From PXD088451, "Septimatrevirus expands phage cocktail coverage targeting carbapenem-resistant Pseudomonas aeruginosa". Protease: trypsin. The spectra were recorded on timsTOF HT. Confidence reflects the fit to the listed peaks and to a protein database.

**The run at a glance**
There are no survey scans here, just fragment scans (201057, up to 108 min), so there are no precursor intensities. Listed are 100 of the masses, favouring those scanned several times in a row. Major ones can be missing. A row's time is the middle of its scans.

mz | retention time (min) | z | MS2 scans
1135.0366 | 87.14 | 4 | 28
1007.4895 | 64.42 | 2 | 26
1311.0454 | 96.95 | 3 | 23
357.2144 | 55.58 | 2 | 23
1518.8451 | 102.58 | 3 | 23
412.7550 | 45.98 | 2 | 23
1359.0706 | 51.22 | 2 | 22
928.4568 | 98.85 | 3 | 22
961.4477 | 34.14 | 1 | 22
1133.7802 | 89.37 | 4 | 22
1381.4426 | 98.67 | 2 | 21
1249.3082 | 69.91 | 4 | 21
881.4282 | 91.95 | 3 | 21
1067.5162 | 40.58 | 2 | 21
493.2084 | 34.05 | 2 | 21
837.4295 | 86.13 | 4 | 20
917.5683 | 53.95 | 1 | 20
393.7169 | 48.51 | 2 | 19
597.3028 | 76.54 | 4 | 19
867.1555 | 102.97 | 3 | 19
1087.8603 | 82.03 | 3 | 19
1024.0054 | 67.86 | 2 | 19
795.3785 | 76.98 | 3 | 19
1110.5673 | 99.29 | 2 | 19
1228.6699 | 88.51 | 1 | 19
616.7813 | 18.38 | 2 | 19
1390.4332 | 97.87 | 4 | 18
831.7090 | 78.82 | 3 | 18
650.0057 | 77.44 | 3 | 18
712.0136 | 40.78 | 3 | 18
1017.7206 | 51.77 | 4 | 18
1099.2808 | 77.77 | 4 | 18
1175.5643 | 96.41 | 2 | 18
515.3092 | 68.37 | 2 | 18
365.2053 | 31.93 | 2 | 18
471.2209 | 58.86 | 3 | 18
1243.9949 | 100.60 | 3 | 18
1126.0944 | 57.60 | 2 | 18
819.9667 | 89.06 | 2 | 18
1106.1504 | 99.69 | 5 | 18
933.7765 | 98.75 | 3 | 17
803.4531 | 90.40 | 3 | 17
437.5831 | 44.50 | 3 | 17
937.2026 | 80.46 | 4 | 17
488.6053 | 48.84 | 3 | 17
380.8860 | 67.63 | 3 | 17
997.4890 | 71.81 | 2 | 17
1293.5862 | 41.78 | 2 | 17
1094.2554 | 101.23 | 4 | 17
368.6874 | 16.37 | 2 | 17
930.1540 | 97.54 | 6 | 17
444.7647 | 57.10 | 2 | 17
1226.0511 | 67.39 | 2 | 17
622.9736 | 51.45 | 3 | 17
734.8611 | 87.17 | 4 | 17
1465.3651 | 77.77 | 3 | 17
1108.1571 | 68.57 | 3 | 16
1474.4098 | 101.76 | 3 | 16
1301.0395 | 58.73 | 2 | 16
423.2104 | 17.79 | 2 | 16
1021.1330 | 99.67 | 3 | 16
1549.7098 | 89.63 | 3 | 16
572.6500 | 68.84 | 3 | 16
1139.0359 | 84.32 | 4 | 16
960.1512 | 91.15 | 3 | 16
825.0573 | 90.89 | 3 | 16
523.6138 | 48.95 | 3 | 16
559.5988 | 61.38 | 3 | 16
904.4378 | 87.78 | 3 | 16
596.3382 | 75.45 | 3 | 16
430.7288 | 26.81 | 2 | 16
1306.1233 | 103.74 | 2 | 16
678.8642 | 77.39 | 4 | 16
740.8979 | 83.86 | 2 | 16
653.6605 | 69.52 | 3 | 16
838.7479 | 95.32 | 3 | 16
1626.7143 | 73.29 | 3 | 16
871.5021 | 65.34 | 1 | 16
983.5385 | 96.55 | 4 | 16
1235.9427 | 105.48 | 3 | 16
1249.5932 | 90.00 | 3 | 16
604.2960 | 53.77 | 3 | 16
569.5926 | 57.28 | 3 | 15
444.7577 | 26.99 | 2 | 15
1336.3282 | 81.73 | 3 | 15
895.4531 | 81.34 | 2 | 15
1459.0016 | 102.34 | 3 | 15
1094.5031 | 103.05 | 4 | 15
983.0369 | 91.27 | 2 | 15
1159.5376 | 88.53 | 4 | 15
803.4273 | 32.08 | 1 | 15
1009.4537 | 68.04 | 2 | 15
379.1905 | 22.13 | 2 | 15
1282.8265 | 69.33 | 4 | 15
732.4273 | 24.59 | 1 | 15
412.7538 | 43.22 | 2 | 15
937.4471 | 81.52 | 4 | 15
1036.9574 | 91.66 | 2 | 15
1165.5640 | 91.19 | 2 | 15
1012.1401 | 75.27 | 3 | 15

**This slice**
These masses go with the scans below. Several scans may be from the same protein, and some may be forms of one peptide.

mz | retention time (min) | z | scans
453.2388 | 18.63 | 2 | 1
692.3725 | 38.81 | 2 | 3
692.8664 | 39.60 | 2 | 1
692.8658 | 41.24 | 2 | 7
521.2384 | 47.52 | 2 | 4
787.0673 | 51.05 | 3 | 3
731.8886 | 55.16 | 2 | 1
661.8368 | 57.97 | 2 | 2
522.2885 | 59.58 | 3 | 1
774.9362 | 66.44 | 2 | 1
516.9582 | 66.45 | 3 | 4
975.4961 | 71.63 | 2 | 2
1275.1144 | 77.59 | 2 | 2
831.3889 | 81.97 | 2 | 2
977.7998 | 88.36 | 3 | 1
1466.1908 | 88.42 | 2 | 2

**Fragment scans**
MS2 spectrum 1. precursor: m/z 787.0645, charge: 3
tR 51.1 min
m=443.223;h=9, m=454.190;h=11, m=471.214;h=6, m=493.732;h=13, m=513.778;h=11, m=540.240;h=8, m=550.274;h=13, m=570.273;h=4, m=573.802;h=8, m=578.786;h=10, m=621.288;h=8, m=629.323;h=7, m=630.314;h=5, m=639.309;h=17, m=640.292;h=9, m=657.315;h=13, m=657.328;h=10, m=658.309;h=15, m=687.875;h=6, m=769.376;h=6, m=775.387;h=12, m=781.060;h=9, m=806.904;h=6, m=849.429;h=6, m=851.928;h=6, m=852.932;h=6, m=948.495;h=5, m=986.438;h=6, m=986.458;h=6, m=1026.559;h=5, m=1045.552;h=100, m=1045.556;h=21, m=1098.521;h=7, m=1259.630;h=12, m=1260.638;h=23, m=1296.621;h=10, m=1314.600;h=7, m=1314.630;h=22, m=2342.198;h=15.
Top candidate: QENVSVSQNIGGTPVTSQTGEVK
Chance of being right: 90%
Labelled peaks: 443.223 [a4+], 454.190 [b4-NH3+], 471.214 [b4+], 540.240 [b5-H2O+], 573.802 [y11++], 629.323 [a6+], 639.309 [b6-H2O+], 640.292 [b6-NH3+], 657.315 [b6+], 781.060 [precursor-H2O+++], 849.429 [y8+], 851.928 [y17++], 948.495 [y9+], 986.458 [b9+], 1045.552 [y10+], 1260.638 [y13+], 1296.621 [b13-H2O+], 1314.630 [b13+]

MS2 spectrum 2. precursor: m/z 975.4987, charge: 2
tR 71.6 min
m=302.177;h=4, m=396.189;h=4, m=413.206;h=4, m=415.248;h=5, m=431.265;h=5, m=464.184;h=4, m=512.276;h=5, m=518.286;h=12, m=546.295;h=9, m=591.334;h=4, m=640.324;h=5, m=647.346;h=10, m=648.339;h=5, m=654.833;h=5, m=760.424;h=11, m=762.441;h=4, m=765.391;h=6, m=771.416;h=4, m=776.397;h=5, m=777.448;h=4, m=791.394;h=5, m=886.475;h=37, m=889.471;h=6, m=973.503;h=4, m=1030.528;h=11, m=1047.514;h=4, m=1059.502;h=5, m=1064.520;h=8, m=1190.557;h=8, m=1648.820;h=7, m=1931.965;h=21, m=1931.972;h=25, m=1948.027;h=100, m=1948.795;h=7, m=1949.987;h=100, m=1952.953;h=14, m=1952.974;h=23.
Top candidate: STLLMTLC[+57.0215]GSPQAASGSIR
Chance of being right: 90%
Labelled peaks: 415.248 [b4+], 546.295 [b5+], 647.346 [b6+], 760.424 [b7+], 771.416 [y8-H2O+], 886.475 [y9+], 973.503 [y10+], 1030.528 [y11+], 1064.520 [b10+], 1190.557 [y12+], 1648.820 [y16+], 1949.987 [precursor+]

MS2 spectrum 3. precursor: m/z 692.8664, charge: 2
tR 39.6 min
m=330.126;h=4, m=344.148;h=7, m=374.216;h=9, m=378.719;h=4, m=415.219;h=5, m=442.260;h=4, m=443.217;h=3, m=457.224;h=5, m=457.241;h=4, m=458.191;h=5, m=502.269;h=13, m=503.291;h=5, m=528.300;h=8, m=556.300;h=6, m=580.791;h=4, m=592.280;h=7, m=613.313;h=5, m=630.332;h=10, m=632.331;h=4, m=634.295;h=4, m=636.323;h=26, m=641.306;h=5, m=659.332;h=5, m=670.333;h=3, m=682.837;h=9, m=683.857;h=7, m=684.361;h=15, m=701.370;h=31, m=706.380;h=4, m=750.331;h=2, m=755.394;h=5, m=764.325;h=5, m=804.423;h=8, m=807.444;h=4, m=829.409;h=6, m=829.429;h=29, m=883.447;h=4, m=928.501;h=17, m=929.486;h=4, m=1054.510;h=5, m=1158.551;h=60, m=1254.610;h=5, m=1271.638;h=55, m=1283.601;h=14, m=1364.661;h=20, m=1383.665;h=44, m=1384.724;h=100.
Top candidate: ILN[+0.9840]DVQAQQAAGR
Chance of being right: 98%
Labelled peaks: 344.148 [int(LN[+0.9840]D)], 374.216 [y4+], 415.219 [y8++], 443.217 [int(LN[+0.9840]DV)], 457.224 [b4+], 458.191 [int(N[+0.9840]DVQ)], 502.269 [y5+], 528.300 [a5+], 556.300 [b5+], 613.313 [y6-NH3+], 630.332 [y6+], 636.323 [y12++], 683.857 [precursor-H2O++], 684.361 [b6+], 701.370 [y7+], 755.394 [b7+], 829.429 [y8+], 883.447 [b8+], 928.501 [y9+], 1158.551 [y11+], 1254.610 [y12-NH3+], 1271.638 [y12+], 1384.724 [precursor+]

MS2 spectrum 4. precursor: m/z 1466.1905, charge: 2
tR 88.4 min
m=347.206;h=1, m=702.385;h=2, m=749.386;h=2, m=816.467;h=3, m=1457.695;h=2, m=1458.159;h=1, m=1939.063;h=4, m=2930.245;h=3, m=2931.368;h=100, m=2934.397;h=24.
Top candidate: AELGAFLINFDNQYESNQQTDSVTAR
Chance of being right: 60%
Labelled peaks: 347.206 [y3+], 702.385 [b7+], 749.386 [y7+], 1457.695 [precursor-NH3++], 2931.368 [precursor+]

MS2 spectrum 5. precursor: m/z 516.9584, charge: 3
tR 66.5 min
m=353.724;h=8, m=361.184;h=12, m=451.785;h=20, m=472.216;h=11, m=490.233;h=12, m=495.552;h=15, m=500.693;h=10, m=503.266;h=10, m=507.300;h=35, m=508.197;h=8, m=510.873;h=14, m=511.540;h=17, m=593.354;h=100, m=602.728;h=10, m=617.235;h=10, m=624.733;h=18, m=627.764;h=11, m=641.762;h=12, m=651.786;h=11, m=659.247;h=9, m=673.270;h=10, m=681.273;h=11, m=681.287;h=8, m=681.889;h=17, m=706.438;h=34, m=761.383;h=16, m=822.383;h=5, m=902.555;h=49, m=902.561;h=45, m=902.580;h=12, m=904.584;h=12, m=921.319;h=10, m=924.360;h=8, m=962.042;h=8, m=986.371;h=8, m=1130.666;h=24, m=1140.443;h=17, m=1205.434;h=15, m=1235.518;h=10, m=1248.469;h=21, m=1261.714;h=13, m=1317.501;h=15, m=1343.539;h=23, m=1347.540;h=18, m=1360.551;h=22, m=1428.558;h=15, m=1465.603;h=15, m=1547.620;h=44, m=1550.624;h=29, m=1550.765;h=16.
Top candidate: SVTMVEPVLPAHLR
Chance of being right: 90%
Labelled peaks: 353.724 [y6++], 451.785 [y8++], 507.300 [y9-H2O++], 593.354 [y5+], 681.889 [y12++], 706.438 [y6+], 902.555 [y8+], 1130.666 [y10+], 1261.714 [y11+]

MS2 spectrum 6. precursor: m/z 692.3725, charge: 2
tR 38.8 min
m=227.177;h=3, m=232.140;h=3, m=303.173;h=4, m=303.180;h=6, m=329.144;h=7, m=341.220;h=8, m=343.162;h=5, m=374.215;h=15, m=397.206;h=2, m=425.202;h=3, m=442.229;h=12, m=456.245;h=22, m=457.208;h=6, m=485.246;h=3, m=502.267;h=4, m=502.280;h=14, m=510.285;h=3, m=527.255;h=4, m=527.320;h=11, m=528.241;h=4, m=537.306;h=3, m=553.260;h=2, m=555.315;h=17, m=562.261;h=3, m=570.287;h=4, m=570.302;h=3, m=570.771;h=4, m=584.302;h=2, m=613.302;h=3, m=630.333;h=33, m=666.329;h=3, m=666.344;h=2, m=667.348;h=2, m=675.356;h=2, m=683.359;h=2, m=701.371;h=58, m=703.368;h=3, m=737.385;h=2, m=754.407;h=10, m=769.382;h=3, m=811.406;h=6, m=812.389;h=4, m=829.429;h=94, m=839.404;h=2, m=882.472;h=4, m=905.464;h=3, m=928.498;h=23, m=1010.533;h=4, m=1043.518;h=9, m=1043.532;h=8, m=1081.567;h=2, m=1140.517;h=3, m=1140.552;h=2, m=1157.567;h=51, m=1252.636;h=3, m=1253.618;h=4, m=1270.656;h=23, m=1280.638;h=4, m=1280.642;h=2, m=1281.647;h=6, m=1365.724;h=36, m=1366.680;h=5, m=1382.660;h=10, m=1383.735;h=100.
Against scan 3, the neutral mass is about 0.99 Da lighter. The peaks in common include that scan's y4+, y5+, y6+, y7+, y8+ and y9+. Shifted by that mass: scan 3's b4+ to 456.245, b5+ to 555.315, b7+ to 754.407, b8+ to 882.472, y11+ to 1157.567.
Top candidate: ILNDVQAQQAAGR
Chance of being right: 99%
Labelled peaks: 227.177 [b2+], 232.140 [y2+], 303.180 [y3+], 329.144 [int(NDV)], 341.220 [b3+], 343.162 [int(LND)], 374.215 [y4+], 442.229 [int(LNDV)], 456.245 [b4+], 457.208 [int(NDVQ)], 485.246 [y5-NH3+], 502.280 [y5+], 527.320 [a5+], 537.306 [b5-H2O+], 555.315 [b5+], 570.287 [y11-H2O++], 570.771 [y11-NH3++], 613.302 [y6-NH3+], 630.333 [y6+], 666.344 [b6-NH3+], 701.371 [y7+], 737.385 [b7-NH3+], 754.407 [b7+], 829.429 [y8+], 882.472 [b8+], 928.498 [y9+], 1010.533 [b9+], 1043.518 [y10+], 1081.567 [b10+], 1140.552 [y11-NH3+], 1157.567 [y11+], 1252.636 [y12-H2O+], 1253.618 [y12-NH3+], 1270.656 [y12+], 1383.735 [precursor+]

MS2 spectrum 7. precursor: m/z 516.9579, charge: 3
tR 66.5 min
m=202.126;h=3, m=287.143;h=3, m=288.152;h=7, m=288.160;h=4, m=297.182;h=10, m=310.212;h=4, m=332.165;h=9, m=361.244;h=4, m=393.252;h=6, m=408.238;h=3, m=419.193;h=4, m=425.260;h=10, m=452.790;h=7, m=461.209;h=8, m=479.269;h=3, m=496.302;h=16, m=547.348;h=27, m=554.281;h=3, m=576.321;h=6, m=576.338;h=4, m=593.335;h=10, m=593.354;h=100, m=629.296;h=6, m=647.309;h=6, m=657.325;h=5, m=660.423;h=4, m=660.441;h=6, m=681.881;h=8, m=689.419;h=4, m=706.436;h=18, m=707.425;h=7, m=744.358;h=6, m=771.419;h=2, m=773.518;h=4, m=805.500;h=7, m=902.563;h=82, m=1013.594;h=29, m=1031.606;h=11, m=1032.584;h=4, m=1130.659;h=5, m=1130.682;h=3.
Same precursor as scan 5 and at about the same time. Recurring here: scan 5's y5+, y6+, y8+, y10+ and y12++.
Top candidate: SVTMVEPVLPAHLR
Chance of being right: 99%
Labelled peaks: 288.152 [b3+], 297.182 [y5++], 310.212 [int(PVL)], 332.165 [int(VTM)], 408.238 [y3-NH3+], 419.193 [b4+], 425.260 [y3+], 461.209 [int(TMVE)], 479.269 [y4-NH3+], 496.302 [y4+], 576.321 [y5-NH3+], 593.354 [y5+], 629.296 [b6-H2O+], 647.309 [b6+], 681.881 [y12++], 689.419 [y6-NH3+], 706.436 [y6+], 744.358 [b7+], 805.500 [y7+], 902.563 [y8+], 1013.594 [y9-H2O+], 1031.606 [y9+], 1130.659 [y10+]

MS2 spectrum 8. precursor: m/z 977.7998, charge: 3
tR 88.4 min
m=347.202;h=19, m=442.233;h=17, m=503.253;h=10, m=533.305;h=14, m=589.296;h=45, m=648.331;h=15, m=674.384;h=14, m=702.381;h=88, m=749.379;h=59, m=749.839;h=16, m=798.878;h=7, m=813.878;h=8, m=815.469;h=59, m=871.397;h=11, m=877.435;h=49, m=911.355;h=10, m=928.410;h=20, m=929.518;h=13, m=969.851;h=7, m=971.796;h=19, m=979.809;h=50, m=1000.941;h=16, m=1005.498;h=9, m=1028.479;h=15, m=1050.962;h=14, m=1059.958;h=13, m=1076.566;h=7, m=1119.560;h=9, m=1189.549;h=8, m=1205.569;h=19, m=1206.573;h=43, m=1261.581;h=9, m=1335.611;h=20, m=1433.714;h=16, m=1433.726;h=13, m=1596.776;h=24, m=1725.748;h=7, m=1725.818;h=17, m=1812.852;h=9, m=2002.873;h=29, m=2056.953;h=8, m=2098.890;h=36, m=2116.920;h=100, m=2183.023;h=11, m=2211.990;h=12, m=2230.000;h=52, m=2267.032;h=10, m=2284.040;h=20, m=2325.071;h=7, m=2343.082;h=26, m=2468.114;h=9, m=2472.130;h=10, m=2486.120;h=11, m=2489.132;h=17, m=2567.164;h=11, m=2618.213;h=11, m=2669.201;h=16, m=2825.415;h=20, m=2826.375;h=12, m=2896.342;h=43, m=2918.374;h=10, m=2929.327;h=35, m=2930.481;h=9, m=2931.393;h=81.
Top candidate: AELGAFLINFDNQYESNQQTDSVTAR
Chance of being right: 99%
Labelled peaks: 347.202 [y3+], 442.233 [b5+], 503.253 [y9++], 533.305 [y5+], 589.296 [b6+], 648.331 [y6+], 674.384 [a7+], 702.381 [b7+], 749.379 [y7+], 749.839 [y13++], 813.878 [y14++], 815.469 [b8+], 877.435 [y8+], 928.410 [y16++], 929.518 [b9+], 971.796 [precursor-H2O+++], 1005.498 [y9+], 1076.566 [b10+], 1119.560 [y10+], 1189.549 [y11-NH3+], 1206.573 [y11+], 1335.611 [y12+], 1433.714 [b13+], 1596.776 [b14+], 1725.818 [b15+], 1812.852 [b16+], 2002.873 [y17+], 2098.890 [y18-H2O+], 2116.920 [y18+], 2183.023 [b19+], 2211.990 [y19-H2O+], 2230.000 [y19+], 2267.032 [b20-NH3+], 2284.040 [b20+], 2325.071 [y20-H2O+], 2343.082 [y20+], 2468.114 [b22-H2O+], 2472.130 [y21-H2O+], 2486.120 [b22+], 2567.164 [b23-H2O+], 2618.213 [y23+], 2669.201 [b24-NH3+], 2931.393 [precursor+]

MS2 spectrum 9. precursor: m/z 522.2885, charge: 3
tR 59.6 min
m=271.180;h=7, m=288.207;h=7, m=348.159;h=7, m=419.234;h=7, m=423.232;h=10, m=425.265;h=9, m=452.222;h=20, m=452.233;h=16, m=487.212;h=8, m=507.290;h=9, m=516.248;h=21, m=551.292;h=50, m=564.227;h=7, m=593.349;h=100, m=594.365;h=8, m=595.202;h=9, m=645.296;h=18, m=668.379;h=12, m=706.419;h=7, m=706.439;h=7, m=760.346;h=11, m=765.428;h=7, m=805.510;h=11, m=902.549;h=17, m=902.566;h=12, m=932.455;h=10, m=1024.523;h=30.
Relative to scan 5, the neutral mass is about 15.99 Da heavier. Shared peaks include that scan's y5+, y6+ and y8+.
Top candidate: SVTM[+15.9949]VEPVLPAHLR
Chance of being right: 90%
Labelled peaks: 271.180 [y2-NH3+], 288.207 [y2+], 348.159 [int(VTM[+15.9949])], 425.265 [y3+], 507.290 [y9-H2O++], 516.248 [b5-H2O+], 593.349 [y5+], 645.296 [b6-H2O+], 706.439 [y6+], 760.346 [b7+], 805.510 [y7+], 902.549 [y8+]

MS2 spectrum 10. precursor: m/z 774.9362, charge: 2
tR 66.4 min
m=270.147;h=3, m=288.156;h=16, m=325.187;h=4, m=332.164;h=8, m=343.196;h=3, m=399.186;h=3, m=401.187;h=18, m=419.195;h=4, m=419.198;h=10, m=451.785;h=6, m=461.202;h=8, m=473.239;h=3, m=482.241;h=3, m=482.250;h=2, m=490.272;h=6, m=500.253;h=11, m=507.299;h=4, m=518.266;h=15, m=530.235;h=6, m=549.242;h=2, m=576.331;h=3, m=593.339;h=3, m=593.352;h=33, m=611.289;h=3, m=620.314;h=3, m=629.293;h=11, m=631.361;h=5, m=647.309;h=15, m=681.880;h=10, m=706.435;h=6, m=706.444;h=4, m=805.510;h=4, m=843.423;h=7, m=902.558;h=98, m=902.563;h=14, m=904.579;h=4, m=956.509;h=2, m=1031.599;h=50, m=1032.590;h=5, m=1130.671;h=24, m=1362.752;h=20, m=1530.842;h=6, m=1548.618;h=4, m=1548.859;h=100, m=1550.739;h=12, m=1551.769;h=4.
Same neutral mass as scan 5, in a different charge state and at about the same time. Shared peaks include that scan's y5+, y6+, y8+, y8++, y10+ and y12++.
Top candidate: SVTMVEPVLPAHLR
Chance of being right: 99%
Labelled peaks: 270.147 [b3-H2O+], 288.156 [b3+], 332.164 [int(VTM)], 401.187 [b4-H2O+], 419.195 [b4+], 451.785 [y8++], 490.272 [a5+], 500.253 [b5-H2O+], 507.299 [y9-H2O++], 518.266 [b5+], 576.331 [y5-NH3+], 593.352 [y5+], 629.293 [b6-H2O+], 631.361 [y11++], 647.309 [b6+], 681.880 [y12++], 706.435 [y6+], 805.510 [y7+], 843.423 [b8+], 902.558 [y8+], 956.509 [b9+], 1031.599 [y9+], 1130.671 [y10+], 1362.752 [y12+], 1548.859 [precursor+]

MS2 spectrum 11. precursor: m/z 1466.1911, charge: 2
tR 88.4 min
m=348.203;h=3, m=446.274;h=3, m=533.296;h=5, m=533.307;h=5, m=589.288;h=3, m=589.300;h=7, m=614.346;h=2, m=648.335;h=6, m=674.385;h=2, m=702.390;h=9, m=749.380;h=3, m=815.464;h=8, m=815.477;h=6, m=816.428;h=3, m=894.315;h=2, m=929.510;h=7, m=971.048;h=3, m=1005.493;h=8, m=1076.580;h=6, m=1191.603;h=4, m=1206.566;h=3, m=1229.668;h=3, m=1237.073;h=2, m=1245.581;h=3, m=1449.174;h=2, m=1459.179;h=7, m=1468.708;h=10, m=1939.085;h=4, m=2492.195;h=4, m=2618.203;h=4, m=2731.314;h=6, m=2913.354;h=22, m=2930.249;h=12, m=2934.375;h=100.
The same neutral mass as scan 8, at another charge and at about the same time. Recurring here: scan 8's b9+, b10+, y5+, y6+, y7+, y9+, y11+ and y23+.
Top candidate: AELGAFLINFDNQYESNQQTDSVTAR
Chance of being right: 99%
Labelled peaks: 446.274 [y4+], 533.307 [y5+], 589.300 [b6+], 648.335 [y6+], 674.385 [a7+], 702.390 [b7+], 749.380 [y7+], 815.464 [b8+], 929.510 [b9+], 1005.493 [y9+], 1076.580 [b10+], 1191.603 [b11+], 1206.566 [y11+], 1237.073 [y21-NH3++], 1245.581 [y21++], 2618.203 [y23+], 2731.314 [y24+]

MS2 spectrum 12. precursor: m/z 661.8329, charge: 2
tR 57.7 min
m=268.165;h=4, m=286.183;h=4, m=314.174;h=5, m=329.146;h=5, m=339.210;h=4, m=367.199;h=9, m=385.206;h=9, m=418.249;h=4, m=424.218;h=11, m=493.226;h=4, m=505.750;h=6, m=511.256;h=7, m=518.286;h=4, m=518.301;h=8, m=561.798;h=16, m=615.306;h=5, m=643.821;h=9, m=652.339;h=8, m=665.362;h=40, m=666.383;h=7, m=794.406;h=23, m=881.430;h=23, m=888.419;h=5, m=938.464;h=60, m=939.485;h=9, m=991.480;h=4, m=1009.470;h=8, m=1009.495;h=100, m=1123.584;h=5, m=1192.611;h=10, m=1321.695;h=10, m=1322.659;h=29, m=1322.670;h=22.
Top candidate: EAIAGSEFTLER
Chance of being right: 99%
Labelled peaks: 314.174 [b3+], 367.199 [b4-H2O+], 385.206 [b4+], 424.218 [b5-H2O+], 511.256 [b6-H2O+], 518.286 [y4+], 561.798 [y10++], 665.362 [y5+], 794.406 [y6+], 881.430 [y7+], 888.419 [b9-H2O+], 938.464 [y8+], 991.480 [y9-H2O+], 1009.495 [y9+], 1322.659 [precursor+]

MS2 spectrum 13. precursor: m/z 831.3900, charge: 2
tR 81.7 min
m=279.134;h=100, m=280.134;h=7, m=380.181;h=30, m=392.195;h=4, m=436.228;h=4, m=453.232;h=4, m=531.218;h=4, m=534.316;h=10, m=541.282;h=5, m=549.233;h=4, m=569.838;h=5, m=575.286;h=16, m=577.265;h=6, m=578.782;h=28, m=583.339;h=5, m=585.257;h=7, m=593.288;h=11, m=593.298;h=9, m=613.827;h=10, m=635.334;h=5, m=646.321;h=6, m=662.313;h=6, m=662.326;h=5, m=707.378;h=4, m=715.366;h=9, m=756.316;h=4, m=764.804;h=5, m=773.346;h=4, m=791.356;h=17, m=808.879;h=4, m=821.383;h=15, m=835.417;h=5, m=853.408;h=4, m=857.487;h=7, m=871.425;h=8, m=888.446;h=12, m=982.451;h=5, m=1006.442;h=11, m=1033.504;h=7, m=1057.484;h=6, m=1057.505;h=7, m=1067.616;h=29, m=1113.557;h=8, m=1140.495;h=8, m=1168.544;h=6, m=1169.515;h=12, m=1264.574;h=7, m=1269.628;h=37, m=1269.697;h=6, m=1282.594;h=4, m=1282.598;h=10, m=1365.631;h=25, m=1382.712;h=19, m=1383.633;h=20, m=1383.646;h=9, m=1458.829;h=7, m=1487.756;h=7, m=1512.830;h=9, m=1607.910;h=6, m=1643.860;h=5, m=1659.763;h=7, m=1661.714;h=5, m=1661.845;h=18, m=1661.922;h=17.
Top candidate: SQGFELEGTGYLTPY
Chance of being right: 99%
Labelled peaks: 279.134 [y2+], 380.181 [y3+], 531.218 [b5-H2O+], 549.233 [b5+], 662.313 [b6+], 773.346 [b7-H2O+], 791.356 [b7+], 853.408 [y8-H2O+], 871.425 [y8+], 982.451 [y9-H2O+], 1006.442 [b10+], 1113.557 [y10+], 1169.515 [b11+], 1264.574 [b12-H2O+], 1282.594 [b12+], 1365.631 [b13-H2O+], 1383.646 [b13+]

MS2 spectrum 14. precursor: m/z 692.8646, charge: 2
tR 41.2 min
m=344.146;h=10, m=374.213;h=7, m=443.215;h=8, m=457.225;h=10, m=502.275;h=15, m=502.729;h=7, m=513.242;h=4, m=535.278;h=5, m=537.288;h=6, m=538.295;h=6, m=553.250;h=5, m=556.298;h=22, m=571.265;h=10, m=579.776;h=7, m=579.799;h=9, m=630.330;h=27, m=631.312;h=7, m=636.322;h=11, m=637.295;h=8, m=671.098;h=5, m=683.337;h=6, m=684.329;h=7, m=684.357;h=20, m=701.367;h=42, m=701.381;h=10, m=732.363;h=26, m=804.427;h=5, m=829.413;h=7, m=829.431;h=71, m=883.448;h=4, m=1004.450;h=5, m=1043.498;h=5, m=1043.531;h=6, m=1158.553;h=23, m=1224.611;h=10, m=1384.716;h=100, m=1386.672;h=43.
The same precursor as scan 3, but 2 min later. Shared peaks include that scan's b8+, y4+, y5+, y6+, y7+, y8+, y11+ and y12++.
Top candidate: ILN[+0.9840]DVQAQQAAGR
Chance of being right: 99%
Labelled peaks: 344.146 [int(LN[+0.9840]D)], 374.213 [y4+], 443.215 [int(LN[+0.9840]DV)], 457.225 [b4+], 502.275 [y5+], 538.295 [b5-H2O+], 556.298 [b5+], 571.265 [y11-NH3++], 579.776 [y11++], 630.330 [y6+], 636.322 [y12++], 684.329 [y7-NH3+], 684.357 [b6+], 701.367 [y7+], 829.431 [y8+], 883.448 [b8+], 1043.531 [y10+], 1158.553 [y11+], 1384.716 [precursor+]

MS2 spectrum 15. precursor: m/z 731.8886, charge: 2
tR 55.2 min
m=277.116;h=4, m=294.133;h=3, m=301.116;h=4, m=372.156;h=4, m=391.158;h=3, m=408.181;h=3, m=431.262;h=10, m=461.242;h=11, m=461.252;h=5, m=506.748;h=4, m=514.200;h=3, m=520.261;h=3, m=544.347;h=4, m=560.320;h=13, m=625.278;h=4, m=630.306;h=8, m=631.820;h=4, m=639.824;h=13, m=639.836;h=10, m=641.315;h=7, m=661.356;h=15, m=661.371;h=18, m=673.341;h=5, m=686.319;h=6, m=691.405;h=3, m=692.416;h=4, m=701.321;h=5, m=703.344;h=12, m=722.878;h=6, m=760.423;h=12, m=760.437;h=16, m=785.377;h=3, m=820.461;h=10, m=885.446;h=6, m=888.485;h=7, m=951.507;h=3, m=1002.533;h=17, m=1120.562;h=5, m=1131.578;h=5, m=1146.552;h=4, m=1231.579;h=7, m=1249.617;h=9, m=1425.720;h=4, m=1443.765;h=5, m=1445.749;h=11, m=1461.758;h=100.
Top candidate: ALFENQVTVSAQR
Chance of being right: 99%
Labelled peaks: 372.156 [int(ENQ)], 461.242 [b4+], 560.320 [y5+], 639.824 [y11++], 661.356 [y6+], 686.319 [b6-NH3+], 703.344 [b6+], 722.878 [precursor-H2O++], 760.437 [y7+], 785.377 [b7-NH3+], 885.446 [b8-H2O+], 888.485 [y8+], 1002.533 [b9+], 1131.578 [y10+]

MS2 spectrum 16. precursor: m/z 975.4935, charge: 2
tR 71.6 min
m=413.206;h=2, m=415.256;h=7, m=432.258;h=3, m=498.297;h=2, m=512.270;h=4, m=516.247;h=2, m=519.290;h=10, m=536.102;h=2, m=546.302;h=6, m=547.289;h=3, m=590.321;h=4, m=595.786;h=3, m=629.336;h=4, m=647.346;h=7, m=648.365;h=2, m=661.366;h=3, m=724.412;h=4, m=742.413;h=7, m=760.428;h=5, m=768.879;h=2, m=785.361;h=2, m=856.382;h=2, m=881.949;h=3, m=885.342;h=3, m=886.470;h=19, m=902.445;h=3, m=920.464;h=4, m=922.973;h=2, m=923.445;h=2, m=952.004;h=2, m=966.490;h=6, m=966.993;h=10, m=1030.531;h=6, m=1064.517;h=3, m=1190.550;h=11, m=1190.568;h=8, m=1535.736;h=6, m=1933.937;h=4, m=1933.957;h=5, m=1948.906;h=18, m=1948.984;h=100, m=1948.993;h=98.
The same precursor as scan 2 and at about the same time. Shared peaks include that scan's b4+, b5+, b6+, b7+, b10+, y9+, y11+ and y12+.
Top candidate: STLLMTLC[+57.0215]GSPQAASGSIR
Chance of being right: 99%
Labelled peaks: 415.256 [b4+], 432.258 [y4+], 519.290 [y5+], 546.302 [b5+], 590.321 [y6+], 595.786 [y12++], 629.336 [b6-H2O+], 647.346 [b6+], 661.366 [y7+], 742.413 [b7-H2O+], 760.428 [b7+], 886.470 [y9+], 902.445 [b8-H2O+], 920.464 [b8+], 922.973 [y18-H2O++], 966.490 [precursor-H2O++], 966.993 [precursor-NH3++], 1030.531 [y11+], 1064.517 [b10+], 1190.550 [y12+], 1535.736 [y15+]

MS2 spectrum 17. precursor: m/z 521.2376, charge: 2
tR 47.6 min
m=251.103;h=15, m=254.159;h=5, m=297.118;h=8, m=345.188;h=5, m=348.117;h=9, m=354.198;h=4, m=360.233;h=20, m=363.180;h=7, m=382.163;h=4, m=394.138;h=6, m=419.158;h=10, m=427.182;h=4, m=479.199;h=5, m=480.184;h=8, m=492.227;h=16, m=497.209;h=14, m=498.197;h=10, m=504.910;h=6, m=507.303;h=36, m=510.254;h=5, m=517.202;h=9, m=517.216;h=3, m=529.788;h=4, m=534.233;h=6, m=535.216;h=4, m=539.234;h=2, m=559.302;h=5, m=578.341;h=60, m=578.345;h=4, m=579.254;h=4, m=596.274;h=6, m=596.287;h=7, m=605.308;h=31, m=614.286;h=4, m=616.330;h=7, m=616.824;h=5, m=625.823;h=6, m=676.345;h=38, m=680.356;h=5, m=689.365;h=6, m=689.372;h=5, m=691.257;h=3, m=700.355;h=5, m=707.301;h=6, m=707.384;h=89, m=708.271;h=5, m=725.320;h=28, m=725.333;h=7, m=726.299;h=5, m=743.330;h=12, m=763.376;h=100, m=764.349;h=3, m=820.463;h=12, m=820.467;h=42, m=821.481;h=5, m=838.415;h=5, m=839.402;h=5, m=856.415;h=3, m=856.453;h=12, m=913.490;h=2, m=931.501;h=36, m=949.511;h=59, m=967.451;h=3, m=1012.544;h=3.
Top candidate: DYSAIEGMR
Chance of being right: 99%
Labelled peaks: 251.103 [a2+], 348.117 [b3-H2O+], 363.180 [y3+], 419.158 [b4-H2O+], 492.227 [y4+], 605.308 [y5+], 676.345 [y6+], 763.376 [y7+]

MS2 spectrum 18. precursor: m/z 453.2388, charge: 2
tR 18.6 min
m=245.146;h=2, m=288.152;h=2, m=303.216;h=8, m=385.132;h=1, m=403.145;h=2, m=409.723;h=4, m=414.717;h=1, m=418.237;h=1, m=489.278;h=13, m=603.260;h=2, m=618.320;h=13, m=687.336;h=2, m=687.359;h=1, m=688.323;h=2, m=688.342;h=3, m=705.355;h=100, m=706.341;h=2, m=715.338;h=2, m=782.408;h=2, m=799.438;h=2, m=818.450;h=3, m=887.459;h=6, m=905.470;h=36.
Top candidate: SLSEADKR
Chance of being right: 99%
Labelled peaks: 245.146 [y4++], 288.152 [b3+], 303.216 [y2+], 403.145 [int(SEAD)], 409.723 [y7++], 418.237 [y3+], 489.278 [y4+], 603.260 [b6+], 618.320 [y5+], 687.336 [y6-H2O+], 688.323 [y6-NH3+], 705.355 [y6+], 818.450 [y7+], 905.470 [precursor+]

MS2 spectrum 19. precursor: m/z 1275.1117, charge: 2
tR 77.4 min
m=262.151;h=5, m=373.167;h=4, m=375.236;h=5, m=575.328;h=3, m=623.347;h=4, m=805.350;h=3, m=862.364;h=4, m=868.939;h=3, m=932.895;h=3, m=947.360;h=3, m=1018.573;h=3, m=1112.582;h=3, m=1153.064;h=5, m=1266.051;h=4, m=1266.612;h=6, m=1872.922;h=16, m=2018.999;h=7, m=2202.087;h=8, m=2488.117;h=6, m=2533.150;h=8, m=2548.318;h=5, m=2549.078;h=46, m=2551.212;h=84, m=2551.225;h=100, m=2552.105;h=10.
Top candidate: GADAGASFGAGASATVFGSQGSATFLSR selected as M+1
Chance of being right: 90%
Labelled peaks: 262.151 [y2+], 375.236 [y3+], 623.347 [y5+], 805.350 [b10+], 862.364 [b11+], 1153.064 [y25++], 2018.999 [y21+]

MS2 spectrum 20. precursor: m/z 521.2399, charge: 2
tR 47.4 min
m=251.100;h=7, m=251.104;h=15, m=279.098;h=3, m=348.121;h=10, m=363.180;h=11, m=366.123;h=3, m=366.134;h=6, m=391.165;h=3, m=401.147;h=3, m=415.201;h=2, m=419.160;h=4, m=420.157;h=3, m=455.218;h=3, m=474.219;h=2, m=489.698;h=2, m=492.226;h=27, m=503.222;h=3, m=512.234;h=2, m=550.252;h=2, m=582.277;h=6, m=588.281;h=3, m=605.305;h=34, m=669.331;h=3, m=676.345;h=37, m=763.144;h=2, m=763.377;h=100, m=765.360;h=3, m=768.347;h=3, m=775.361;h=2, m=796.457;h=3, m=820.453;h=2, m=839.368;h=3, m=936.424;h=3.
The same precursor as scan 17 and at about the same time. Shared peaks include that scan's y3+, y4+, y5+, y6+ and y7+.
Top candidate: DYSAIEGMR
Chance of being right: 99%
Labelled peaks: 251.104 [a2+], 279.098 [b2+], 348.121 [b3-H2O+], 363.180 [y3+], 366.134 [b3+], 419.160 [b4-H2O+], 455.218 [y8-NH3++], 474.219 [y4-H2O+], 492.226 [y4+], 512.234 [precursor-H2O++], 550.252 [b5+], 588.281 [y5-NH3+], 605.305 [y5+], 676.345 [y6+], 763.377 [y7+]

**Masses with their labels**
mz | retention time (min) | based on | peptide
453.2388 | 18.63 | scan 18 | SLSEADKR
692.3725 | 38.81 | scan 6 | ILNDVQAQQAAGR
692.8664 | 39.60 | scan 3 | ILN[+0.9840]DVQAQQAAGR
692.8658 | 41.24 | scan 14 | ILN[+0.9840]DVQAQQAAGR
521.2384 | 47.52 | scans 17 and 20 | DYSAIEGMR
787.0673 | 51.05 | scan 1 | QENVSVSQNIGGTPVTSQTGEVK
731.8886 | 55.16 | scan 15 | ALFENQVTVSAQR
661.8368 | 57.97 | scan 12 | EAIAGSEFTLER
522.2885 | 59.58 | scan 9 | SVTM[+15.9949]VEPVLPAHLR
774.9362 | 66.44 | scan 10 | SVTMVEPVLPAHLR
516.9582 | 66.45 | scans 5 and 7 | SVTMVEPVLPAHLR
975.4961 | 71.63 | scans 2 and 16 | STLLMTLC[+57.0215]GSPQAASGSIR
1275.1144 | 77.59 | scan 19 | GADAGASFGAGASATVFGSQGSATFLSR selected as M+1
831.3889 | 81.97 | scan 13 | SQGFELEGTGYLTPY
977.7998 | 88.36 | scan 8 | AELGAFLINFDNQYESNQQTDSVTAR
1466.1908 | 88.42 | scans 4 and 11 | AELGAFLINFDNQYESNQQTDSVTAR